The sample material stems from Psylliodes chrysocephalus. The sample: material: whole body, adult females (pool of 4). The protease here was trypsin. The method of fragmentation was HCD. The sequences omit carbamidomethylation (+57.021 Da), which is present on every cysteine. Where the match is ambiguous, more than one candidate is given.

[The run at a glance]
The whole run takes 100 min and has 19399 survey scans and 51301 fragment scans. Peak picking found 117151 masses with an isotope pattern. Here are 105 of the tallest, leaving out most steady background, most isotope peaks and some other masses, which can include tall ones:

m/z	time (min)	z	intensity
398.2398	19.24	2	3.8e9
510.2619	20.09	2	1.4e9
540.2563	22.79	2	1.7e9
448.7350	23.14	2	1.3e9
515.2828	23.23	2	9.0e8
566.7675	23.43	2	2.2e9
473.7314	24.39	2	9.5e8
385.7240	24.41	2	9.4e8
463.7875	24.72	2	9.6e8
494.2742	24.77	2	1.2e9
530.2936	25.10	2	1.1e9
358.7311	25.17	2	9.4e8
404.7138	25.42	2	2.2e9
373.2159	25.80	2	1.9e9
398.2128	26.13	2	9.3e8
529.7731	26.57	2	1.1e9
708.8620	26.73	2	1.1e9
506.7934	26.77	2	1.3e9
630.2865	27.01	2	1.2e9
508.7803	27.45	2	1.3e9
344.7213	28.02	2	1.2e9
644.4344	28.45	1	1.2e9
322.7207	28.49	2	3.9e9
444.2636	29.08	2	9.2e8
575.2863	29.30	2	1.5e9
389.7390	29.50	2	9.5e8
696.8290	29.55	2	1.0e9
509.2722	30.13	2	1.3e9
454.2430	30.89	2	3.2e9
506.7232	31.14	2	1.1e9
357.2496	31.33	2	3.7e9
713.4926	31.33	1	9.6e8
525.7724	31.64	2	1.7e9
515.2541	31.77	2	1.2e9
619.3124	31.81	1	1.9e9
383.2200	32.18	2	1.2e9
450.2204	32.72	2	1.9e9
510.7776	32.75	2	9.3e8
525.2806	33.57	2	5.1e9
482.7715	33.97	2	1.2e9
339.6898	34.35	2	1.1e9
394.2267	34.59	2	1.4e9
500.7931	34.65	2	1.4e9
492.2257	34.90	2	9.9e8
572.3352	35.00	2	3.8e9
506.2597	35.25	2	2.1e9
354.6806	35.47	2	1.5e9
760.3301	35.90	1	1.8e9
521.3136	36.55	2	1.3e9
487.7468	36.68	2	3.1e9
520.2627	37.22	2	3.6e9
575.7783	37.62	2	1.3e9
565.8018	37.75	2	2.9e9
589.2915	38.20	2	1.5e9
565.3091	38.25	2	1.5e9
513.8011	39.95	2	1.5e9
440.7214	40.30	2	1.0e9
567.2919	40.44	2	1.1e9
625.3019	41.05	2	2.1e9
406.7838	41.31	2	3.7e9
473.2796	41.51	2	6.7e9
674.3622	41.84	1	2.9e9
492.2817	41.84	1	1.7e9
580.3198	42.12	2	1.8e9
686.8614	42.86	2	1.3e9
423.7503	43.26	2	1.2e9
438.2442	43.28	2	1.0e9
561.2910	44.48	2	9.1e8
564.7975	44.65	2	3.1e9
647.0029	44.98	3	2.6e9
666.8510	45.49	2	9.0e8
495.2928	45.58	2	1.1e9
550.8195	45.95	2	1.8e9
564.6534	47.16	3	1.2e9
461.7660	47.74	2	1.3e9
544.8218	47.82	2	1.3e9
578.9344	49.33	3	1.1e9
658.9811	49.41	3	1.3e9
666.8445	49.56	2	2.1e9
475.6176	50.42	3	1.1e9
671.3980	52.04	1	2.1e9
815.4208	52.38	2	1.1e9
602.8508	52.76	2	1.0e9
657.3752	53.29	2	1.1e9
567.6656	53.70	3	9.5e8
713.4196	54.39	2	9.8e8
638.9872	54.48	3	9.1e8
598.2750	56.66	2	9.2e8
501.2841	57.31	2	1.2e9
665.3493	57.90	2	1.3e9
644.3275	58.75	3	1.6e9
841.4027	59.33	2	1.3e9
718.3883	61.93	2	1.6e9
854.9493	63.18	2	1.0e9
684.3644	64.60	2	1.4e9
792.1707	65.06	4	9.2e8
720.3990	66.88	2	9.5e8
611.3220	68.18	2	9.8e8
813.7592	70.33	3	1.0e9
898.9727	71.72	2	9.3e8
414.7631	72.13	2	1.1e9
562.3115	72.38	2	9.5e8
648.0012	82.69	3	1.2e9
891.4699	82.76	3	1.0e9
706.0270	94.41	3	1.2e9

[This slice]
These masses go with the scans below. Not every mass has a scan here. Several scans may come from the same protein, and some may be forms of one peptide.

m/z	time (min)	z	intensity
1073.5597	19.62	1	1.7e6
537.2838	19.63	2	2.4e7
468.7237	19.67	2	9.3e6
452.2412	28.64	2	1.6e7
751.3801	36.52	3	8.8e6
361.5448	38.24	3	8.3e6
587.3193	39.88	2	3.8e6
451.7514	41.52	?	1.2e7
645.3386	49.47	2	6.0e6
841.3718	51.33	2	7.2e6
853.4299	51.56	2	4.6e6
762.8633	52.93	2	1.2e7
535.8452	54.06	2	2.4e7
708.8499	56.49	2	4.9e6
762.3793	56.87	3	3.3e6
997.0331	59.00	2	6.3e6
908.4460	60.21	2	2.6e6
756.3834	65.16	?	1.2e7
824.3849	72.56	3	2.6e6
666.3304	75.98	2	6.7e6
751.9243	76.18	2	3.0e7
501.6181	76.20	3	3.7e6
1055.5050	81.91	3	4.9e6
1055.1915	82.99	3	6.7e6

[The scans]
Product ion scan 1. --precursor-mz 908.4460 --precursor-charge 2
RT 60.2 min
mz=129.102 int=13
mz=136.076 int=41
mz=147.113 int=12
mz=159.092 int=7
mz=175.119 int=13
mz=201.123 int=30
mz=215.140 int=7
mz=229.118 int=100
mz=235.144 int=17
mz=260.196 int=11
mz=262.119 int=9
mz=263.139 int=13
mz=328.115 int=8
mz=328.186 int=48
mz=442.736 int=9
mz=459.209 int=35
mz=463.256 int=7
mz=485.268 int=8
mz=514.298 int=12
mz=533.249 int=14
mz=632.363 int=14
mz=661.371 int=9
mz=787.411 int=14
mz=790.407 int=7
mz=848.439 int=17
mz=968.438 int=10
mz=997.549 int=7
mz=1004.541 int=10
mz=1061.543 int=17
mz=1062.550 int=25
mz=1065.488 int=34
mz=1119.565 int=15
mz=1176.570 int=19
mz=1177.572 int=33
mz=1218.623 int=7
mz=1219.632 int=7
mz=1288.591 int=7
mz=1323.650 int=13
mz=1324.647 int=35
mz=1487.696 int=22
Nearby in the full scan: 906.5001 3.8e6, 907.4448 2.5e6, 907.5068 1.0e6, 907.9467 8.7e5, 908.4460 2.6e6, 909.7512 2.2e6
Rank 1: VEVYFDGGVTDGTDVLK isolated at M+2 (prob. 0.99)
From: (S)-2-hydroxy-acid oxidase (PSYICH_LOCUS1715, A0A9P0G381)
Fragment matches: 147.113 [y1]; 260.196 [y2]; 632.363 [y6]; 848.439 [y8]; 1004.541 [y10]; 1061.543 [y11]; 1176.570 [y12]; 1323.650 [y13]; 229.118 [b2]; 328.186 [b3]; 129.102 [y1-H2O]; 201.123 [a2]; 235.144 [internal-VY-CO]; 263.139 [internal-VY]; 136.076 [immonium Y]; 1062.550 [y11 M+1]; 1177.572 [y12 M+1]; 1324.647 [y13 M+1]

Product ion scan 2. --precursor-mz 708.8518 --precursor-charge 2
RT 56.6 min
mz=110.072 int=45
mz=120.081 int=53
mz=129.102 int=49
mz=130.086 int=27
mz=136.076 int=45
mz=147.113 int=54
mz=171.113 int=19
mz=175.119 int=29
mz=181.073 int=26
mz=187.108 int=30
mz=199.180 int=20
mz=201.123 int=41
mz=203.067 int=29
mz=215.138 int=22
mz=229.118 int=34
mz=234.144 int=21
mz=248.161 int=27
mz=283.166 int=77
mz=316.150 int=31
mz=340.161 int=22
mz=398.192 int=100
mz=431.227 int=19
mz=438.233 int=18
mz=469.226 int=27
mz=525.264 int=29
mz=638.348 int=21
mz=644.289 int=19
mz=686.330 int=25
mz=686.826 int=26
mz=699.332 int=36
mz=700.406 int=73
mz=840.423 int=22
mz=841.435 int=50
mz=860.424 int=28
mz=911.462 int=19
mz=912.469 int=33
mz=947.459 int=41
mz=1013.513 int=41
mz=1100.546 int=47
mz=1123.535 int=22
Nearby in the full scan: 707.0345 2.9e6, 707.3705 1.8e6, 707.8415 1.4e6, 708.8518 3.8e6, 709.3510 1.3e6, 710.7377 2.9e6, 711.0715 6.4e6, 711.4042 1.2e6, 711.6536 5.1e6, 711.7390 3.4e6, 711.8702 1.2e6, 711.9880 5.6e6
Rank 1: SDLSTAMALSGFSK isolated at M+2 (prob. 0.99)
From: (S)-2-hydroxy-acid oxidase (PSYICH_LOCUS1715, A0A9P0G381)
Fragment matches: 147.113 [y1]; 234.144 [y2]; 438.233 [y4]; 525.264 [y5]; 638.348 [y6]; 840.423 [y8]; 911.462 [y9]; 203.067 [b2]; 316.150 [b3]; 129.102 [y1-H2O]; 130.086 [y1-NH3]; 699.332 [precursor-NH3++]; 120.081 [immonium F]; 912.469 [y9 M+1]

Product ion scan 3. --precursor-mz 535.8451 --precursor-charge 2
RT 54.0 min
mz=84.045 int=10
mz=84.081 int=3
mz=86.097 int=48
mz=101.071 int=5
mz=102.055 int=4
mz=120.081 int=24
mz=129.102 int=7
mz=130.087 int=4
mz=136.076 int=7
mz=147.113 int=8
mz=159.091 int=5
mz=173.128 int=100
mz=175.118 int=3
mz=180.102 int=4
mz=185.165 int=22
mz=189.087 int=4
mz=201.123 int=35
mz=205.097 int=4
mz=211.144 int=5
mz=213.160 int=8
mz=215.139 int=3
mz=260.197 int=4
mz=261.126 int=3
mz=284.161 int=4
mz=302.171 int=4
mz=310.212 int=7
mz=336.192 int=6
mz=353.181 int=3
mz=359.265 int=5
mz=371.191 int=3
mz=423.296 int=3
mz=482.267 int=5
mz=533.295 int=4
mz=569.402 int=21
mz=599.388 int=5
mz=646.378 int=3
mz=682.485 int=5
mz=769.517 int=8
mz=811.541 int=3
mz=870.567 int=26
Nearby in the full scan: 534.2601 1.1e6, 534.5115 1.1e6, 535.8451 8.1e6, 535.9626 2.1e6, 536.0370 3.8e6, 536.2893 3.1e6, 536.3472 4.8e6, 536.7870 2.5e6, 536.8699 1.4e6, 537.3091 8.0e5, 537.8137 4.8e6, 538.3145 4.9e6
Rank 1: SITSLPIVLK (prob. 0.99)
From: (S)-2-hydroxy-acid oxidase (PSYICH_LOCUS1715, A0A9P0G381)
Fragment matches: 147.113 [y1]; 260.197 [y2]; 359.265 [y3]; 569.402 [y5]; 682.485 [y6]; 769.517 [y7]; 870.567 [y8]; 201.123 [b2]; 302.171 [b3]; 129.102 [y1-H2O]; 130.087 [y1-NH3]; 284.161 [b3-H2O]; 371.191 [b4-H2O]; 173.128 [a2]; 185.165 [internal-IV-CO]; 189.087 [internal-TS]; 211.144 [internal-LP]; 213.160 [internal-IV]; 215.139 [internal-IT]; 310.212 [internal-PIV]; 423.296 [internal-LPIV]; 84.081 [immonium K-NH3]; 86.097 [immonium L/I]

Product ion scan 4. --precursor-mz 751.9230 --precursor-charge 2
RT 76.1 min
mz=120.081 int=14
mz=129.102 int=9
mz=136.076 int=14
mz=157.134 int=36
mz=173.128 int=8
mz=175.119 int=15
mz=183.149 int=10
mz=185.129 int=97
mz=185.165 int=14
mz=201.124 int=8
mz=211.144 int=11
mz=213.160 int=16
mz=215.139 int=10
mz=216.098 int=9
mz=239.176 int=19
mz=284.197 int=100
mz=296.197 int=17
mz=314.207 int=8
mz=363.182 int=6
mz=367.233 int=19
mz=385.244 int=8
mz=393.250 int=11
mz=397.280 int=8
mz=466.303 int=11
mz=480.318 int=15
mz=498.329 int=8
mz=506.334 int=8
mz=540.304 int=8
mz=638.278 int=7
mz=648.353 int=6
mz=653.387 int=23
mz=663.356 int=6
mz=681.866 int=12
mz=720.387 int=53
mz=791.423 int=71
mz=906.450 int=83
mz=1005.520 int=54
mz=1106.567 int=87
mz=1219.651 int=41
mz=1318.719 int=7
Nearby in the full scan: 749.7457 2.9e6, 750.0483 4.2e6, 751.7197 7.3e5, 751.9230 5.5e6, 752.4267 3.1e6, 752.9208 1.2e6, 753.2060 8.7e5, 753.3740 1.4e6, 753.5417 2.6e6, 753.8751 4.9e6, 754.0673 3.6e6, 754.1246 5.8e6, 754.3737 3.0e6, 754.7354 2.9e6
Rank 1: ALVLTVDAPIFGMR (prob. 0.99)
From: (S)-2-hydroxy-acid oxidase (PSYICH_LOCUS1715, A0A9P0G381)
Fragment matches: 175.119 [y1]; 363.182 [y3]; 720.387 [y6]; 791.423 [y7]; 906.450 [y8]; 1005.520 [y9]; 1106.567 [y10]; 1219.651 [y11]; 1318.719 [y12]; 185.129 [b2]; 284.197 [b3]; 397.280 [b4]; 498.329 [b5]; 480.318 [b5-H2O]; 157.134 [a2]; 173.128 [internal-TV-CO]; 183.149 [internal-PI-CO]; 185.165 [internal-LV-CO]; 201.124 [internal-TV]; 211.144 [internal-PI]; 213.160 [internal-LV]; 215.139 [internal-LT]; 296.197 [internal-VLT-H2O]; 314.207 [internal-VLT]; 120.081 [immonium F]

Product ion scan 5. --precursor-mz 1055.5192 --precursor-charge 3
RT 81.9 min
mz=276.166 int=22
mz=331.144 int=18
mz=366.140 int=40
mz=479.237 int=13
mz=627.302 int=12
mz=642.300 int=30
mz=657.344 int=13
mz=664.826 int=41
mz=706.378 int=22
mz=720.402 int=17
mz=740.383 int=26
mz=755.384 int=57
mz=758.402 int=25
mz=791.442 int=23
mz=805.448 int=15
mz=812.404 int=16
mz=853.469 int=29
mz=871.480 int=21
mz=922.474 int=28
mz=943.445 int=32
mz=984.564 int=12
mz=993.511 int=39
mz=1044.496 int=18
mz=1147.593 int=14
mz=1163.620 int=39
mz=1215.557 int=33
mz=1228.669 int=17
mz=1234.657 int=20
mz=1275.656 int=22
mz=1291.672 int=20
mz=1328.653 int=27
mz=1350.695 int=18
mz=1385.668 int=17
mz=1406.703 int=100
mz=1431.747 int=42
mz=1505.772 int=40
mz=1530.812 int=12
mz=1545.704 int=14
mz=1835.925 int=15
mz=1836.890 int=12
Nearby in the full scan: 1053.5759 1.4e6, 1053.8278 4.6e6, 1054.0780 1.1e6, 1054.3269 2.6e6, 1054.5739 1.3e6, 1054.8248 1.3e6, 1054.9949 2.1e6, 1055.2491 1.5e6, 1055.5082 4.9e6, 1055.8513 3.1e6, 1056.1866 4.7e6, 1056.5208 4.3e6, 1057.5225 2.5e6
Rank 1: HNLNYIGMTGNIGCLVN[Deamidated]GAGLAMATMDIIK isolated at M+1 (prob. 0.90)
From: Succinate--CoA ligase [GDP-forming] subunit beta, mitochondrial (PSYICH_LOCUS4622, A0A9P0CNI8)
Fragment matches: 720.402 [y6]; 791.442 [y7]; 922.474 [y8]; 993.511 [y9]; 1163.620 [y11]; 1234.657 [y12]; 1291.672 [y13]; 1406.703 [y14]; 1505.772 [y15]; 1835.925 [y18]; 479.237 [b4]; 642.300 [b5]; 755.384 [b6]; 812.404 [b7]; 943.445 [b8]; 1044.496 [b9]; 1215.557 [b11]; 1328.653 [b12]; 664.826 [b12++]; 1385.668 [b13]; 1545.704 [b14]; 331.144 [internal-IGC]

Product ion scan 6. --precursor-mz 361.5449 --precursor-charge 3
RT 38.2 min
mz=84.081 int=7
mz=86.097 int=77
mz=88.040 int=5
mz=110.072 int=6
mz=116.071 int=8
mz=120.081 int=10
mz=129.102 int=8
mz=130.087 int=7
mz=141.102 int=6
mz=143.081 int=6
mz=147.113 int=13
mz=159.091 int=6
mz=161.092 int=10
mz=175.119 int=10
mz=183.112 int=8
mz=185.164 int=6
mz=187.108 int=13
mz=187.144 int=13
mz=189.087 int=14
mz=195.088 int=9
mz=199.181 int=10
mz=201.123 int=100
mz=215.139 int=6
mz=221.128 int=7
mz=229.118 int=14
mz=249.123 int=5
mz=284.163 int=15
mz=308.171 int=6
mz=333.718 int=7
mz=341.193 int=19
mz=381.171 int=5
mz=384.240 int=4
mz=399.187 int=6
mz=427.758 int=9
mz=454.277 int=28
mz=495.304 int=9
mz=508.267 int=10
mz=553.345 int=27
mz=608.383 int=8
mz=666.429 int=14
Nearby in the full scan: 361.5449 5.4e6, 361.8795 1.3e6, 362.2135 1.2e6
Rank 1: DLSTIVLGHK (prob. 0.99)
From: (S)-2-hydroxy-acid oxidase (PSYICH_LOCUS1715, A0A9P0G381)
Fragment matches: 147.113 [y1]; 341.193 [y3]; 454.277 [y4]; 553.345 [y5]; 666.429 [y6]; 333.718 [y6++]; 384.240 [y7++]; 427.758 [y8++]; 229.118 [b2]; 129.102 [y1-H2O]; 130.087 [y1-NH3]; 399.187 [b4-H2O]; 88.040 [a1]; 201.123 [a2]; 161.092 [internal-ST-CO]; 187.144 [internal-TI-CO]; 189.087 [internal-ST]; 195.088 [internal-GH]; 215.139 [internal-TI]; 308.171 [internal-LGH]; 84.081 [immonium K-NH3]; 86.097 [immonium L/I]; 110.072 [immonium H]

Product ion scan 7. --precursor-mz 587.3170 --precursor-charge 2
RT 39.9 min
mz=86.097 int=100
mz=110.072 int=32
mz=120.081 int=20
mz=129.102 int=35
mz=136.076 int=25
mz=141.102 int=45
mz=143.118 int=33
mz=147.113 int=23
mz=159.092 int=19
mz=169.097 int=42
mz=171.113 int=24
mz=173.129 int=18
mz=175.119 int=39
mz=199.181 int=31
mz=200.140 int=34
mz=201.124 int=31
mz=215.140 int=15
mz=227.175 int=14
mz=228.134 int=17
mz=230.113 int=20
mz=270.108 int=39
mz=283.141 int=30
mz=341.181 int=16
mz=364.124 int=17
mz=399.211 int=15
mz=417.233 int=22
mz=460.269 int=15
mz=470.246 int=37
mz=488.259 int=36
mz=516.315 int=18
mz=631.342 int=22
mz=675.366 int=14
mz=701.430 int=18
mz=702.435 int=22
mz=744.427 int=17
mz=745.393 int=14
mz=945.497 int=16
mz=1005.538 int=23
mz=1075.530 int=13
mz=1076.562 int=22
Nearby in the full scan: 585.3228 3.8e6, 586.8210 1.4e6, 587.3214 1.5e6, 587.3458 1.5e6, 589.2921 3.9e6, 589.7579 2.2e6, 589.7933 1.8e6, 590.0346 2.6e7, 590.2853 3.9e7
Rank 1: PANFLDVGGGVK (prob. 0.99)
From: Succinate--CoA ligase [GDP-forming] subunit beta, mitochondrial (PSYICH_LOCUS4622, A0A9P0CNI8)
Fragment matches: 147.113 [y1]; 516.315 [y6]; 631.342 [y7]; 744.427 [y8]; 1005.538 [y10]; 169.097 [b2]; 283.141 [b3]; 129.102 [y1-H2O]; 141.102 [a2]; 86.097 [immonium L/I]; 120.081 [immonium F]

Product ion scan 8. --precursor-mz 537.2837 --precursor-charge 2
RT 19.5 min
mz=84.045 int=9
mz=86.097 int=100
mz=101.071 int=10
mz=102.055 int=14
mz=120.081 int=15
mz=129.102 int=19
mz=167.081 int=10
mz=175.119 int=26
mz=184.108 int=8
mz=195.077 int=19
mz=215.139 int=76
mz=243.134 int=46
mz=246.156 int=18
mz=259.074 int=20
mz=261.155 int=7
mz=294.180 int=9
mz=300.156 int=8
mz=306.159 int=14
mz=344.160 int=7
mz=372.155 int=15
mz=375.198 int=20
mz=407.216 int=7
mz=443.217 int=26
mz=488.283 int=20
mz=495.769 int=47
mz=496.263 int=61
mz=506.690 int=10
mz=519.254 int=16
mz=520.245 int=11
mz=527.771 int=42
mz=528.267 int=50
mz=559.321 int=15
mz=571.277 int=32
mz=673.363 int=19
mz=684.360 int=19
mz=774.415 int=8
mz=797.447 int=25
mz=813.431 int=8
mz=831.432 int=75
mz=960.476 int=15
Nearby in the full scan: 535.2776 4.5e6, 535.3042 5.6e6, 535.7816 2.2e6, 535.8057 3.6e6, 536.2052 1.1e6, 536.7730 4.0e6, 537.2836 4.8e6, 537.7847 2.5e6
Rank 1: LEGTNAIEAR (prob. 0.99)
From: Succinate--CoA ligase [GDP-forming] subunit beta, mitochondrial (PSYICH_LOCUS4622, A0A9P0CNI8)
Fragment matches: 175.119 [y1]; 246.156 [y2]; 375.198 [y3]; 488.283 [y4]; 559.321 [y5]; 673.363 [y6]; 774.415 [y7]; 831.432 [y8]; 960.476 [y9]; 243.134 [b2]; 300.156 [b3]; 813.431 [y8-H2O]; 407.216 [y8-H2O++]; 215.139 [a2]; 84.045 [immonium E-H2O]; 86.097 [immonium L/I]; 102.055 [immonium E]

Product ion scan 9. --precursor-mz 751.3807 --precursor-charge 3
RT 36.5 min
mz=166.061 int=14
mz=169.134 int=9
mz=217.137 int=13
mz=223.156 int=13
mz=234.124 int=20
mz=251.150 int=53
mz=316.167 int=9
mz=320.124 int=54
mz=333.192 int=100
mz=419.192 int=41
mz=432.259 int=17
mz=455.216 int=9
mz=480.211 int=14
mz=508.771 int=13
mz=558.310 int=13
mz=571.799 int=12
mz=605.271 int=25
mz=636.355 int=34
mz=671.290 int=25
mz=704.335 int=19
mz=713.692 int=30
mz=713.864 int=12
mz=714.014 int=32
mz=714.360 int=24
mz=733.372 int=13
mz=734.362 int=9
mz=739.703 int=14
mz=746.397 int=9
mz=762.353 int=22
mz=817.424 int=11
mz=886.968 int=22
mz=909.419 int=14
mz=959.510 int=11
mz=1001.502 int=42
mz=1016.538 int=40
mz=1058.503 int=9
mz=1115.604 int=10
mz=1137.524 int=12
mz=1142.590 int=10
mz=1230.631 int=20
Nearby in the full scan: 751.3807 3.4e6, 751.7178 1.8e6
Rank 1: LHGGDPANFLDVGGGVKEDQVK (prob. 0.90)
From: Succinate--CoA ligase [GDP-forming] subunit beta, mitochondrial (PSYICH_LOCUS4622, A0A9P0CNI8)
Fragment matches: 746.397 [y6]; 959.510 [y9]; 1016.538 [y10]; 508.771 [y10++]; 1115.604 [y11]; 558.310 [y11++]; 1230.631 [y12]; 886.968 [y17++]; 1001.502 [y20++]; 251.150 [b2]; 480.211 [b5]; 762.353 [b8]; 909.419 [b9]; 455.216 [b9++]; 1137.524 [b11]; 704.335 [b15++]; 223.156 [a2]; 734.362 [a8]

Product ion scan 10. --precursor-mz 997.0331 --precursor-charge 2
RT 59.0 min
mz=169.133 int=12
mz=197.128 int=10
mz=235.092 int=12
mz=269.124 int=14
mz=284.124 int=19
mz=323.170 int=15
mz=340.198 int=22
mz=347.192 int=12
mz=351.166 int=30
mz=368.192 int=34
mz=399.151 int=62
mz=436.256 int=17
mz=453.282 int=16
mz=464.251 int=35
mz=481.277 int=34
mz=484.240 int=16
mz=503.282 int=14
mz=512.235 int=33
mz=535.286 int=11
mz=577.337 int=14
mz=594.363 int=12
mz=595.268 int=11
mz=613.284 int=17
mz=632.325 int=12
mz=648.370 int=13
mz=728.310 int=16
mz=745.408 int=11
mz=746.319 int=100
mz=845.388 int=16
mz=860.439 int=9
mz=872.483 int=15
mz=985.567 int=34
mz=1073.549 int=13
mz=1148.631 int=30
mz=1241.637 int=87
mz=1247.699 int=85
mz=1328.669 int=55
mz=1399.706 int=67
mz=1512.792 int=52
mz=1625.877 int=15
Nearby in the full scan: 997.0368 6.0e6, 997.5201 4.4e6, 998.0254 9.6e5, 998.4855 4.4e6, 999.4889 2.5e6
Rank 1: NGPVIIASPAGGVDIEGVAEK (prob. 0.99)
From: Succinate--CoA ligase [GDP-forming] subunit beta, mitochondrial (PSYICH_LOCUS4622, A0A9P0CNI8)
Fragment matches: 347.192 [y3]; 503.282 [y5]; 632.325 [y6]; 745.408 [y7]; 860.439 [y8]; 1073.549 [y11]; 1241.637 [y13]; 1328.669 [y14]; 1399.706 [y15]; 1512.792 [y16]; 1625.877 [y17]; 269.124 [b3]; 368.192 [b4]; 481.277 [b5]; 594.363 [b6]; 351.166 [b4-NH3]; 464.251 [b5-NH3]; 577.337 [b6-NH3]; 648.370 [b7-NH3]; 340.198 [a4]; 453.282 [a5]; 169.133 [internal-PV-CO]; 197.128 [internal-PV]

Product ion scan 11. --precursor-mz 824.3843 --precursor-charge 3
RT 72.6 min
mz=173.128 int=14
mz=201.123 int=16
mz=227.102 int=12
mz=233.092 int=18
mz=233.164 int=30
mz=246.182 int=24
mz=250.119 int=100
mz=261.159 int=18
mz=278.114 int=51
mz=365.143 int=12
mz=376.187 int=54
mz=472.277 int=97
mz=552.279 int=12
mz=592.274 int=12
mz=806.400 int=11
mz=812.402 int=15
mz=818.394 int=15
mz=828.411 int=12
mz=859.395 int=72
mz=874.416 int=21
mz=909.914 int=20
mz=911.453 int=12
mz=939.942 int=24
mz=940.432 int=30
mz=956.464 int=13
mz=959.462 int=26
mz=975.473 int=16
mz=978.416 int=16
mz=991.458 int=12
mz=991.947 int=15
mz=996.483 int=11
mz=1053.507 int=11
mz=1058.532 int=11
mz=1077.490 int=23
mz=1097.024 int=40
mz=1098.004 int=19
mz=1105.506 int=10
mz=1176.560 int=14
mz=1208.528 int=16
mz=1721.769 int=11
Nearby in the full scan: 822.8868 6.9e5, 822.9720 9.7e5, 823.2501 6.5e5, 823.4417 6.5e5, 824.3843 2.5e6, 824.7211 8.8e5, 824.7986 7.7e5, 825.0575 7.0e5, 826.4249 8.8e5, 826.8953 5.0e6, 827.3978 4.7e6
Rank 1: NYSNLMSLFSHVVCGSSDPEVK isolated at M+1 (prob. 0.99)
From: pseudouridine 5'-phosphatase (PSYICH_LOCUS12930, A0A9P0D4I1)
Fragment matches: 246.182 [y2]; 472.277 [y4]; 818.394 [y8]; 978.416 [y9]; 1077.490 [y10]; 1176.560 [y11]; 874.416 [y16++]; 939.942 [y17++]; 996.483 [y18++]; 1053.507 [y19++]; 1097.024 [y20++]; 278.114 [b2]; 365.143 [b3]; 592.274 [b5]; 250.119 [a2]; 173.128 [internal-SL-CO]; 201.123 [internal-SL]; 227.102 [internal-PE]; 233.164 [internal-LF-CO]; 261.159 [internal-LF]

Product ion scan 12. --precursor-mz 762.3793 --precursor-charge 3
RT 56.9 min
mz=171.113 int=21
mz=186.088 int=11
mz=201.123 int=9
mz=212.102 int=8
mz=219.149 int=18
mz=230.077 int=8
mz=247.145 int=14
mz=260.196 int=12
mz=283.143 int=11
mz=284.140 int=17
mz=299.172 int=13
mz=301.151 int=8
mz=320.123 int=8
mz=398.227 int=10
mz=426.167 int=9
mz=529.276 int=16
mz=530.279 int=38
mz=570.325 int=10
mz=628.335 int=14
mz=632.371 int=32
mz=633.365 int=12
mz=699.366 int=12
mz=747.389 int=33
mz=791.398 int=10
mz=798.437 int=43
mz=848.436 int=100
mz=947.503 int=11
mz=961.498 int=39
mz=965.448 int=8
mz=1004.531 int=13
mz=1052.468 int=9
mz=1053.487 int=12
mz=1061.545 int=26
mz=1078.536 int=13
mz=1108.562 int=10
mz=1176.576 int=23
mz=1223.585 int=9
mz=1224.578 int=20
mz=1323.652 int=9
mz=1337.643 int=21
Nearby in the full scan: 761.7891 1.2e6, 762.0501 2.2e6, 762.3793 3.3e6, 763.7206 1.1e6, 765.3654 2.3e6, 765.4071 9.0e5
Rank 1: AVGDKVEVYFDGGVTDGTDVLK isolated at M+1 (prob. 0.90)
From: (S)-2-hydroxy-acid oxidase (PSYICH_LOCUS1715, A0A9P0G381)
Fragment matches: 260.196 [y2]; 632.371 [y6]; 747.389 [y7]; 848.436 [y8]; 947.503 [y9]; 1004.531 [y10]; 1061.545 [y11]; 1176.576 [y12]; 1323.652 [y13]; 171.113 [b2]; 570.325 [b6]; 699.366 [b7]; 798.437 [b8]; 961.498 [b9]; 1108.562 [b10]; 1223.585 [b11]; 1337.643 [b13]; 201.123 [internal-VT]; 230.077 [internal-DGG]; 301.151 [internal-GDK]; 320.123 [internal-FDG]; 426.167 [internal-YFD]

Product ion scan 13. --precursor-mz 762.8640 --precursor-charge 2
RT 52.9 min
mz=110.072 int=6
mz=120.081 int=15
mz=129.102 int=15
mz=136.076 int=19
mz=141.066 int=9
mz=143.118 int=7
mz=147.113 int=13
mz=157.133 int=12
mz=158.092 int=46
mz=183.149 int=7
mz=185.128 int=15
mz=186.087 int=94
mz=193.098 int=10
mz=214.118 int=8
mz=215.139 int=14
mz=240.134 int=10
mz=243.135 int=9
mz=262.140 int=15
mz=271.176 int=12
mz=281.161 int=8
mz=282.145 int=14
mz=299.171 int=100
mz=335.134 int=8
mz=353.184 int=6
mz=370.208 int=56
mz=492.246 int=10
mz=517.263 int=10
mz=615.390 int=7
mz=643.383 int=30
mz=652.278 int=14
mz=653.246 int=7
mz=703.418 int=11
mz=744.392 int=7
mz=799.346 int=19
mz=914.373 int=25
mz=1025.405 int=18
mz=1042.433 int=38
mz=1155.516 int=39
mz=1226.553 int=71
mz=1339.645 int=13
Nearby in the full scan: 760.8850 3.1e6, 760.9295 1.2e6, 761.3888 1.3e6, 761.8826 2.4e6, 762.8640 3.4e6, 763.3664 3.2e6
Rank 1: NAIAIQDFCMVDK (prob. 0.99)
From: Succinate--CoA ligase [GDP-forming] subunit beta, mitochondrial (PSYICH_LOCUS4622, A0A9P0CNI8)
Fragment matches: 147.113 [y1]; 262.140 [y2]; 492.246 [y4]; 652.278 [y5]; 799.346 [y6]; 914.373 [y7]; 1042.433 [y8]; 1155.516 [y9]; 1226.553 [y10]; 1339.645 [y11]; 186.087 [b2]; 299.171 [b3]; 370.208 [b4]; 129.102 [y1-H2O]; 1025.405 [y8-NH3]; 281.161 [b3-H2O]; 282.145 [b3-NH3]; 353.184 [b4-NH3]; 158.092 [a2]; 271.176 [a3]; 157.133 [internal-AI-CO]; 185.128 [internal-AI]; 120.081 [immonium F]

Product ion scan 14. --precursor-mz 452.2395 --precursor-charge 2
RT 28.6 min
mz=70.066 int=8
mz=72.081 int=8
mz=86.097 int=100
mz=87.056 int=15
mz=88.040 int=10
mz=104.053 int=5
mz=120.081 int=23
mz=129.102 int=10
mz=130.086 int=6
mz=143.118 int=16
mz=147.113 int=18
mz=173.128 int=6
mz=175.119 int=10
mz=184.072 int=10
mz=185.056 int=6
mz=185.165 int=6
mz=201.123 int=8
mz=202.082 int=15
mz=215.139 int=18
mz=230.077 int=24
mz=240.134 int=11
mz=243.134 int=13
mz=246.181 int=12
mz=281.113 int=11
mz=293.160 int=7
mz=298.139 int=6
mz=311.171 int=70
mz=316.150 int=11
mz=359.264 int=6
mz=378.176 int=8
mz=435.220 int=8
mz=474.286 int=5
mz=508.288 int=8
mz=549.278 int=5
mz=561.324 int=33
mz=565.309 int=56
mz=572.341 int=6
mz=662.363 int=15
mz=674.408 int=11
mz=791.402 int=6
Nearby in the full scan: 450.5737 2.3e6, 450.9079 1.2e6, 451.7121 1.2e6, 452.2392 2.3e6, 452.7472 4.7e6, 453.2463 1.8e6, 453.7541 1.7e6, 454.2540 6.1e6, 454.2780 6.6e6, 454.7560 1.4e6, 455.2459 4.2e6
Rank 1: NDISDIVK (prob. 0.90)
From: Succinate--CoA ligase [GDP-forming] subunit beta, mitochondrial (PSYICH_LOCUS4622, A0A9P0CNI8)
Fragment matches: 147.113 [y1]; 246.181 [y2]; 359.264 [y3]; 561.324 [y5]; 674.408 [y6]; 230.077 [b2]; 129.102 [y1-H2O]; 130.086 [y1-NH3]; 87.056 [a1]; 202.082 [a2]; 173.128 [internal-IS-CO]; 201.123 [internal-IS]; 298.139 [internal-DIS-H2O]; 316.150 [internal-DIS]; 72.081 [immonium V]; 86.097 [immonium L/I]; 88.040 [immonium D]

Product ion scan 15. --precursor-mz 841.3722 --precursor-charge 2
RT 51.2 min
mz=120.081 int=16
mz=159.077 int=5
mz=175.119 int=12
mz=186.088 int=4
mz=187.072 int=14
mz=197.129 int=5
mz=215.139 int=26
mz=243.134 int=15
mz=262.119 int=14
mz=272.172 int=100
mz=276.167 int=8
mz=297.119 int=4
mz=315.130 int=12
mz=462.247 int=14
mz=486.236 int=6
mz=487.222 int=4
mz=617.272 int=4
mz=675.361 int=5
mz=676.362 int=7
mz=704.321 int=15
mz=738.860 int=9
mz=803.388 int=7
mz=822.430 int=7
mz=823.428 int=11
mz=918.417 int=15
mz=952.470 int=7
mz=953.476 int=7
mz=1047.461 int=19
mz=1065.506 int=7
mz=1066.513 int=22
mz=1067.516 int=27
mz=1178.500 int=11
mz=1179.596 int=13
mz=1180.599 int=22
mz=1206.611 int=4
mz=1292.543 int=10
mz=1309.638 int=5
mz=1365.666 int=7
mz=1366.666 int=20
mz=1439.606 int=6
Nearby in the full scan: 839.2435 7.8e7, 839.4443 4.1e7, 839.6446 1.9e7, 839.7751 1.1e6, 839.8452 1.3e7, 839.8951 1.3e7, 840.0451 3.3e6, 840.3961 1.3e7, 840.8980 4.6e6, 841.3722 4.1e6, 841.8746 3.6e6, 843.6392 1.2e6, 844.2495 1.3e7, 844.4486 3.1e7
Rank 1: EIFNMEDVTESDPR (prob. 0.99)
From: Succinate--CoA ligase [GDP-forming] subunit beta, mitochondrial (PSYICH_LOCUS4622, A0A9P0CNI8)
Fragment matches: 175.119 [y1]; 272.172 [y2]; 704.321 [y6]; 803.388 [y7]; 918.417 [y8]; 1047.461 [y9]; 1178.500 [y10]; 1292.543 [y11]; 1439.606 [y12]; 243.134 [b2]; 486.236 [b4-H2O]; 487.222 [b4-NH3]; 617.272 [b5-H2O]; 215.139 [a2]; 262.119 [internal-FN]; 120.081 [immonium F]

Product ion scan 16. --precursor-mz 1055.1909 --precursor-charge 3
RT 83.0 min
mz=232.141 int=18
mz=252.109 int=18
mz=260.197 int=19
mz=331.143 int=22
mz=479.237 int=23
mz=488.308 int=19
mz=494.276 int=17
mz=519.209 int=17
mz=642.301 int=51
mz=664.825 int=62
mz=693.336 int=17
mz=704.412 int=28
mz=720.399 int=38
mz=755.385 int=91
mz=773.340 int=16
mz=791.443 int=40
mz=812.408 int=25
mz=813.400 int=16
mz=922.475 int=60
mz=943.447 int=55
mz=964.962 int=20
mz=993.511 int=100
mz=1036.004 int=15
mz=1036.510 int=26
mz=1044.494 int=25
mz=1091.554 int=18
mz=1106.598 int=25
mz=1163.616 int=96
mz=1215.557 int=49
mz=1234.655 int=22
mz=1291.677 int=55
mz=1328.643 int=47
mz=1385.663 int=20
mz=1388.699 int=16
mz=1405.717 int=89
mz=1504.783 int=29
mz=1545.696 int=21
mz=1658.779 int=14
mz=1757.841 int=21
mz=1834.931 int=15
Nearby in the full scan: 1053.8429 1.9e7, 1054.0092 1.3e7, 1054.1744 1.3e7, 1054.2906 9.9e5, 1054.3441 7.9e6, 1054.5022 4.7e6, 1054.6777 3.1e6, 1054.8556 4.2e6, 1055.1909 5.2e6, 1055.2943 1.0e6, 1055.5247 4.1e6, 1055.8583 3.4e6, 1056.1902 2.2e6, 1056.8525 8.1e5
Rank 1: HNLNYIGMTGNIGCLVNGAGLAMATMDIIK isolated at M+1 (prob. 0.99)
From: Succinate--CoA ligase [GDP-forming] subunit beta, mitochondrial (PSYICH_LOCUS4622, A0A9P0CNI8)
Fragment matches: 260.197 [y2]; 488.308 [y4]; 720.399 [y6]; 791.443 [y7]; 922.475 [y8]; 993.511 [y9]; 1106.598 [y10]; 1163.616 [y11]; 1234.655 [y12]; 1291.677 [y13]; 1405.717 [y14]; 1504.783 [y15]; 1834.931 [y18]; 252.109 [b2]; 479.237 [b4]; 642.301 [b5]; 755.385 [b6]; 812.408 [b7]; 943.447 [b8]; 1044.494 [b9]; 1215.557 [b11]; 1328.643 [b12]; 664.825 [b12++]; 1385.663 [b13]; 693.336 [b13++]; 1545.696 [b14]; 1658.779 [b15]; 1757.841 [b16]; 964.962 [b18++]; 1388.699 [y14-NH3]; 331.143 [internal-IGC]

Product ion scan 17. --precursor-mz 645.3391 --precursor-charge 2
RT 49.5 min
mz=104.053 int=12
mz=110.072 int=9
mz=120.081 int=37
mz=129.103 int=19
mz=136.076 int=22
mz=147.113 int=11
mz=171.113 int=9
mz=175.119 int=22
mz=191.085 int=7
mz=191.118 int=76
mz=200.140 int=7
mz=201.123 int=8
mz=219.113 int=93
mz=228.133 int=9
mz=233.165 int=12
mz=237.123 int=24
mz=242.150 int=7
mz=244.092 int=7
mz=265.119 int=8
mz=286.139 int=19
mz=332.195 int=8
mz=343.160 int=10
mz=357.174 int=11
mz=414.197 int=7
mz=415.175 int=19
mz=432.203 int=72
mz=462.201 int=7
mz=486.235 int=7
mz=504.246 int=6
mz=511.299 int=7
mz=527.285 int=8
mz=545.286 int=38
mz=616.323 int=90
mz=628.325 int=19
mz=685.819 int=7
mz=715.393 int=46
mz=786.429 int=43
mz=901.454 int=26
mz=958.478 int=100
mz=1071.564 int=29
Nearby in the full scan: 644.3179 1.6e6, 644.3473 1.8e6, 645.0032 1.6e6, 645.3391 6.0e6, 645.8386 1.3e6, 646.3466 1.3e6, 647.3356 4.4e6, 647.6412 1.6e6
Rank 1: AFIGDAVALPCR (prob. 0.99)
From: Uncharacterized protein (PSYICH_LOCUS13786, A0A9P0GEU1)
Fragment matches: 175.119 [y1]; 432.203 [y3]; 545.286 [y4]; 616.323 [y5]; 715.393 [y6]; 786.429 [y7]; 901.454 [y8]; 958.478 [y9]; 1071.564 [y10]; 219.113 [b2]; 332.195 [b3]; 504.246 [b5]; 415.175 [y3-NH3]; 486.235 [b5-H2O]; 191.118 [a2]; 171.113 [internal-IG]; 242.150 [internal-AVA]; 244.092 [internal-GDA]; 286.139 [internal-IGD]; 343.160 [internal-GDAV]; 120.081 [immonium F]

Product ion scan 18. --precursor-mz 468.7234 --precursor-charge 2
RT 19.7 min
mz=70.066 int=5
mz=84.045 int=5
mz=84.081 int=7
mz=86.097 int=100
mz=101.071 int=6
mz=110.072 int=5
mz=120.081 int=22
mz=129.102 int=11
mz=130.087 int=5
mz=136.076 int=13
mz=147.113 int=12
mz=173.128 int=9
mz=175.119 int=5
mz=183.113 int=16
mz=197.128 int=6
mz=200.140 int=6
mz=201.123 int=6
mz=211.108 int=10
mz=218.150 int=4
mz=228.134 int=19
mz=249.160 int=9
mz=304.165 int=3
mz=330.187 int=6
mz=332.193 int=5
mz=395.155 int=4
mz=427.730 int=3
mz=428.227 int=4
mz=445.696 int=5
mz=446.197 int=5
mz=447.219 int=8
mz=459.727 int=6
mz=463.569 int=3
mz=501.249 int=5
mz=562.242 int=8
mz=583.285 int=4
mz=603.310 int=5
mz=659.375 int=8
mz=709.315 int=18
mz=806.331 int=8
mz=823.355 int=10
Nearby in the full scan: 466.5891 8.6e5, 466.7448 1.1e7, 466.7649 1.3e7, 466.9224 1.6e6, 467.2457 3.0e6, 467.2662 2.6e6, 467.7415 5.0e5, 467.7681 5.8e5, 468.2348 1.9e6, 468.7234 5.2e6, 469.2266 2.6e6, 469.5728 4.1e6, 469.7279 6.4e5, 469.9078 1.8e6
Rank 1: LNFDDNAK (prob. 0.99)
From: Succinate--CoA ligase [GDP-forming] subunit beta, mitochondrial (PSYICH_LOCUS4622, A0A9P0CNI8)
Fragment matches: 147.113 [y1]; 218.150 [y2]; 332.193 [y3]; 447.219 [y4]; 562.242 [y5]; 709.315 [y6]; 823.355 [y7]; 228.134 [b2]; 129.102 [y1-H2O]; 130.087 [y1-NH3]; 201.123 [y2-NH3]; 806.331 [y7-NH3]; 211.108 [b2-NH3]; 200.140 [a2]; 84.081 [immonium K-NH3]; 86.097 [immonium L/I]; 120.081 [immonium F]

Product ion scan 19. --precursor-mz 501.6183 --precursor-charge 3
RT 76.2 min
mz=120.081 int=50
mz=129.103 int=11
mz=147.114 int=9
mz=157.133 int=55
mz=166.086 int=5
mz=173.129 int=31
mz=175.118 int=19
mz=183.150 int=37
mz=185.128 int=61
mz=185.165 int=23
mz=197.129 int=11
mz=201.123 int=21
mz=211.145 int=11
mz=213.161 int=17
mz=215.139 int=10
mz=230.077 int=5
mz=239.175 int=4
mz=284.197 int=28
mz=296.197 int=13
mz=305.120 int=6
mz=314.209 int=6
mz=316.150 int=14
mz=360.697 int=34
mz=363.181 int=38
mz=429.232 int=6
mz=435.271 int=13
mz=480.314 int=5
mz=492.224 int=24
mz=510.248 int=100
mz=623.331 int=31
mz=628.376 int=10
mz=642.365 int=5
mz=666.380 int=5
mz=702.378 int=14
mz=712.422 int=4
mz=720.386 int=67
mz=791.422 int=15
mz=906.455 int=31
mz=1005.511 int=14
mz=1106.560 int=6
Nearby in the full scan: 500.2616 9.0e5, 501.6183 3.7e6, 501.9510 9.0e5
The same neutral mass as scan 4, at another charge and at about the same time. Shared peaks include that scan's b3, y1, y3, y6, y7, y8, y9 and y10.
Rank 1: ALVLTVDAPIFGMR (prob. 0.99)
From: (S)-2-hydroxy-acid oxidase (PSYICH_LOCUS1715, A0A9P0G381)
Fragment matches: 175.118 [y1]; 363.181 [y3]; 510.248 [y4]; 623.331 [y5]; 720.386 [y6]; 360.697 [y6++]; 791.422 [y7]; 906.455 [y8]; 1005.511 [y9]; 1106.560 [y10]; 185.128 [b2]; 284.197 [b3]; 712.422 [b7]; 480.314 [b5-H2O]; 157.133 [a2]; 173.129 [internal-TV-CO]; 183.150 [internal-PI-CO]; 185.165 [internal-LV-CO]; 197.129 [internal-LT-H2O]; 201.123 [internal-TV]; 211.145 [internal-PI]; 213.161 [internal-LV]; 215.139 [internal-LT]; 296.197 [internal-VLT-H2O]; 314.209 [internal-VLT]; 316.150 [internal-TVD]; 429.232 [internal-LTVD]; 120.081 [immonium F]

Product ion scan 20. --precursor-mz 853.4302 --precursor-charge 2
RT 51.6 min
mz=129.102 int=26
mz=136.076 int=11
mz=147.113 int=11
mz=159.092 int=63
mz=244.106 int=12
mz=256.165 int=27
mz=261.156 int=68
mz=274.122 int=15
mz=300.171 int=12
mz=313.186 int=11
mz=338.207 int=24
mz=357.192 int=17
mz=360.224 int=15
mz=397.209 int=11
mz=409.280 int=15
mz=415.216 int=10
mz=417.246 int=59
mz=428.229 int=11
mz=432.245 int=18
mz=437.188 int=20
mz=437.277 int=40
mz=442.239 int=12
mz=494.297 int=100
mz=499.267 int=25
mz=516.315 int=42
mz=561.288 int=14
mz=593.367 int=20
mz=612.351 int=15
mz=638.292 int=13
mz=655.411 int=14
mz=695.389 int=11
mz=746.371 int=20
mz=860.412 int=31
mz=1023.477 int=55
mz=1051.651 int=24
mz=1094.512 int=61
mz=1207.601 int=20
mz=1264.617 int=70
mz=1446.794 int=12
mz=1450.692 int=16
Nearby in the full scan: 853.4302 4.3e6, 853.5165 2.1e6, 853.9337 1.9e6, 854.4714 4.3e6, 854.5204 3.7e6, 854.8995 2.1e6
Rank 1: AALWGLAYNGQEGVEK (prob. 0.99)
From: (S)-2-hydroxy-acid oxidase (PSYICH_LOCUS1715, A0A9P0G381)
Fragment matches: 147.113 [y1]; 432.245 [y4]; 561.288 [y5]; 746.371 [y7]; 860.412 [y8]; 1023.477 [y9]; 1094.512 [y10]; 1207.601 [y11]; 1264.617 [y12]; 1450.692 [y13]; 256.165 [b3]; 499.267 [b5]; 612.351 [b6]; 129.102 [y1-H2O]; 415.216 [y4-NH3]; 244.106 [internal-WG]; 300.171 [internal-LW]; 357.192 [internal-LWG]; 428.229 [internal-ALWG]; 136.076 [immonium Y]; 159.092 [immonium W]

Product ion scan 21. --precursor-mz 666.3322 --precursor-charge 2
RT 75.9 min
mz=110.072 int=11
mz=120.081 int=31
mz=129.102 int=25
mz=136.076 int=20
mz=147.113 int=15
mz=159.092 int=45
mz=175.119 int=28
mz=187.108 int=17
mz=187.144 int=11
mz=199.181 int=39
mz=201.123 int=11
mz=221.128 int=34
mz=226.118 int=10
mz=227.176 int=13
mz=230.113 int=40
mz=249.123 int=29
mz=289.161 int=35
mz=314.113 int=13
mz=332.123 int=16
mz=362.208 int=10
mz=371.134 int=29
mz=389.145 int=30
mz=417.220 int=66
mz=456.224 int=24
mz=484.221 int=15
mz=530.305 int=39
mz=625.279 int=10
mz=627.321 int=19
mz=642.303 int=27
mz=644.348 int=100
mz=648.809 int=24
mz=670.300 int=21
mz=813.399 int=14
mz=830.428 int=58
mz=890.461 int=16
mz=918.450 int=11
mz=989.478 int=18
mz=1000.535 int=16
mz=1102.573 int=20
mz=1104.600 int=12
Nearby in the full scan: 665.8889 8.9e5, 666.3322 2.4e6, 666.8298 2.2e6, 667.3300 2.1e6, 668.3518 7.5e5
Rank 1: TGATELDNFHVK (prob. 0.90)
From: Succinate--CoA ligase [GDP-forming] subunit beta, mitochondrial (PSYICH_LOCUS4622, A0A9P0CNI8)
Fragment matches: 147.113 [y1]; 530.305 [y4]; 644.348 [y5]; 1102.573 [y9]; 230.113 [b3]; 129.102 [y1-H2O]; 627.321 [y5-NH3]; 670.300 [b7-H2O]; 110.072 [immonium H]; 120.081 [immonium F]

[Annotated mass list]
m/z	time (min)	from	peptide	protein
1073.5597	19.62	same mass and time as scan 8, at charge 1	LEGTNAIEAR	Succinate--CoA ligase [GDP-forming] subunit beta, mitochondrial (A0A9P0CNI8)
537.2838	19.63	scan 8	LEGTNAIEAR	Succinate--CoA ligase [GDP-forming] subunit beta, mitochondrial (A0A9P0CNI8)
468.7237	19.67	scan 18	LNFDDNAK	Succinate--CoA ligase [GDP-forming] subunit beta, mitochondrial (A0A9P0CNI8)
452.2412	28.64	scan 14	NDISDIVK	Succinate--CoA ligase [GDP-forming] subunit beta, mitochondrial (A0A9P0CNI8)
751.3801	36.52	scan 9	LHGGDPANFLDVGGGVKEDQVK	Succinate--CoA ligase [GDP-forming] subunit beta, mitochondrial (A0A9P0CNI8)
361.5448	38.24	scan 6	DLSTIVLGHK	(S)-2-hydroxy-acid oxidase (A0A9P0G381)
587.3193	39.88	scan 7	PANFLDVGGGVK	Succinate--CoA ligase [GDP-forming] subunit beta, mitochondrial (A0A9P0CNI8)
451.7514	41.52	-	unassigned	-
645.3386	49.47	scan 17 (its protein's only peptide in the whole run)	AFIGDAVALPCR	Uncharacterized protein (A0A9P0GEU1) (rests on one peptide)
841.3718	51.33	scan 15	EIFNMEDVTESDPR	Succinate--CoA ligase [GDP-forming] subunit beta, mitochondrial (A0A9P0CNI8)
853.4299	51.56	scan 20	AALWGLAYNGQEGVEK	(S)-2-hydroxy-acid oxidase (A0A9P0G381)
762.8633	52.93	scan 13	NAIAIQDFCMVDK	Succinate--CoA ligase [GDP-forming] subunit beta, mitochondrial (A0A9P0CNI8)
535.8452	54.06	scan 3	SITSLPIVLK	(S)-2-hydroxy-acid oxidase (A0A9P0G381)
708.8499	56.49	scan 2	SDLSTAMALSGFSK isolated at M+2	(S)-2-hydroxy-acid oxidase (A0A9P0G381)
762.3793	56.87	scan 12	AVGDKVEVYFDGGVTDGTDVLK isolated at M+1	(S)-2-hydroxy-acid oxidase (A0A9P0G381)
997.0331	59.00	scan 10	NGPVIIASPAGGVDIEGVAEK	Succinate--CoA ligase [GDP-forming] subunit beta, mitochondrial (A0A9P0CNI8)
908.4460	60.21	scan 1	VEVYFDGGVTDGTDVLK isolated at M+2	(S)-2-hydroxy-acid oxidase (A0A9P0G381)
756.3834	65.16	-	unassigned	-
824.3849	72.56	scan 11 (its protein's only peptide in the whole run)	NYSNLMSLFSHVVCGSSDPEVK isolated at M+1	pseudouridine 5'-phosphatase (A0A9P0D4I1) (rests on one peptide)
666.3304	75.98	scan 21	TGATELDNFHVK	Succinate--CoA ligase [GDP-forming] subunit beta, mitochondrial (A0A9P0CNI8)
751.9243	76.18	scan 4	ALVLTVDAPIFGMR	(S)-2-hydroxy-acid oxidase (A0A9P0G381)
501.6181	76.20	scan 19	ALVLTVDAPIFGMR	(S)-2-hydroxy-acid oxidase (A0A9P0G381)
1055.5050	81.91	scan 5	HNLNYIGMTGNIGCLVN[Deamidated]GAGLAMATMDIIK isolated at M+1	Succinate--CoA ligase [GDP-forming] subunit beta, mitochondrial (A0A9P0CNI8)
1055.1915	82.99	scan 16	HNLNYIGMTGNIGCLVNGAGLAMATMDIIK isolated at M+1	Succinate--CoA ligase [GDP-forming] subunit beta, mitochondrial (A0A9P0CNI8)

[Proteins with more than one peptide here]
- Scans 1, 2, 3, 4, 6, 12, 19 and 20: 7 peptides of (S)-2-hydroxy-acid oxidase (PSYICH_LOCUS1715, A0A9P0G381). These scans cover residues 60-69, 153-166, 224-233, 278-299, 313-328 and 335-348 of its 366 residues.
- Scans 5, 7, 8, 9, 10, 13, 14, 15, 16, 18 and 21: 10 peptides of Succinate--CoA ligase [GDP-forming] subunit beta, mitochondrial (PSYICH_LOCUS4622, A0A9P0CNI8). These scans cover residues 41-65, 98-105, 150-170, 247-254, 259-272, 279-330 and 380-389 of its 416 residues.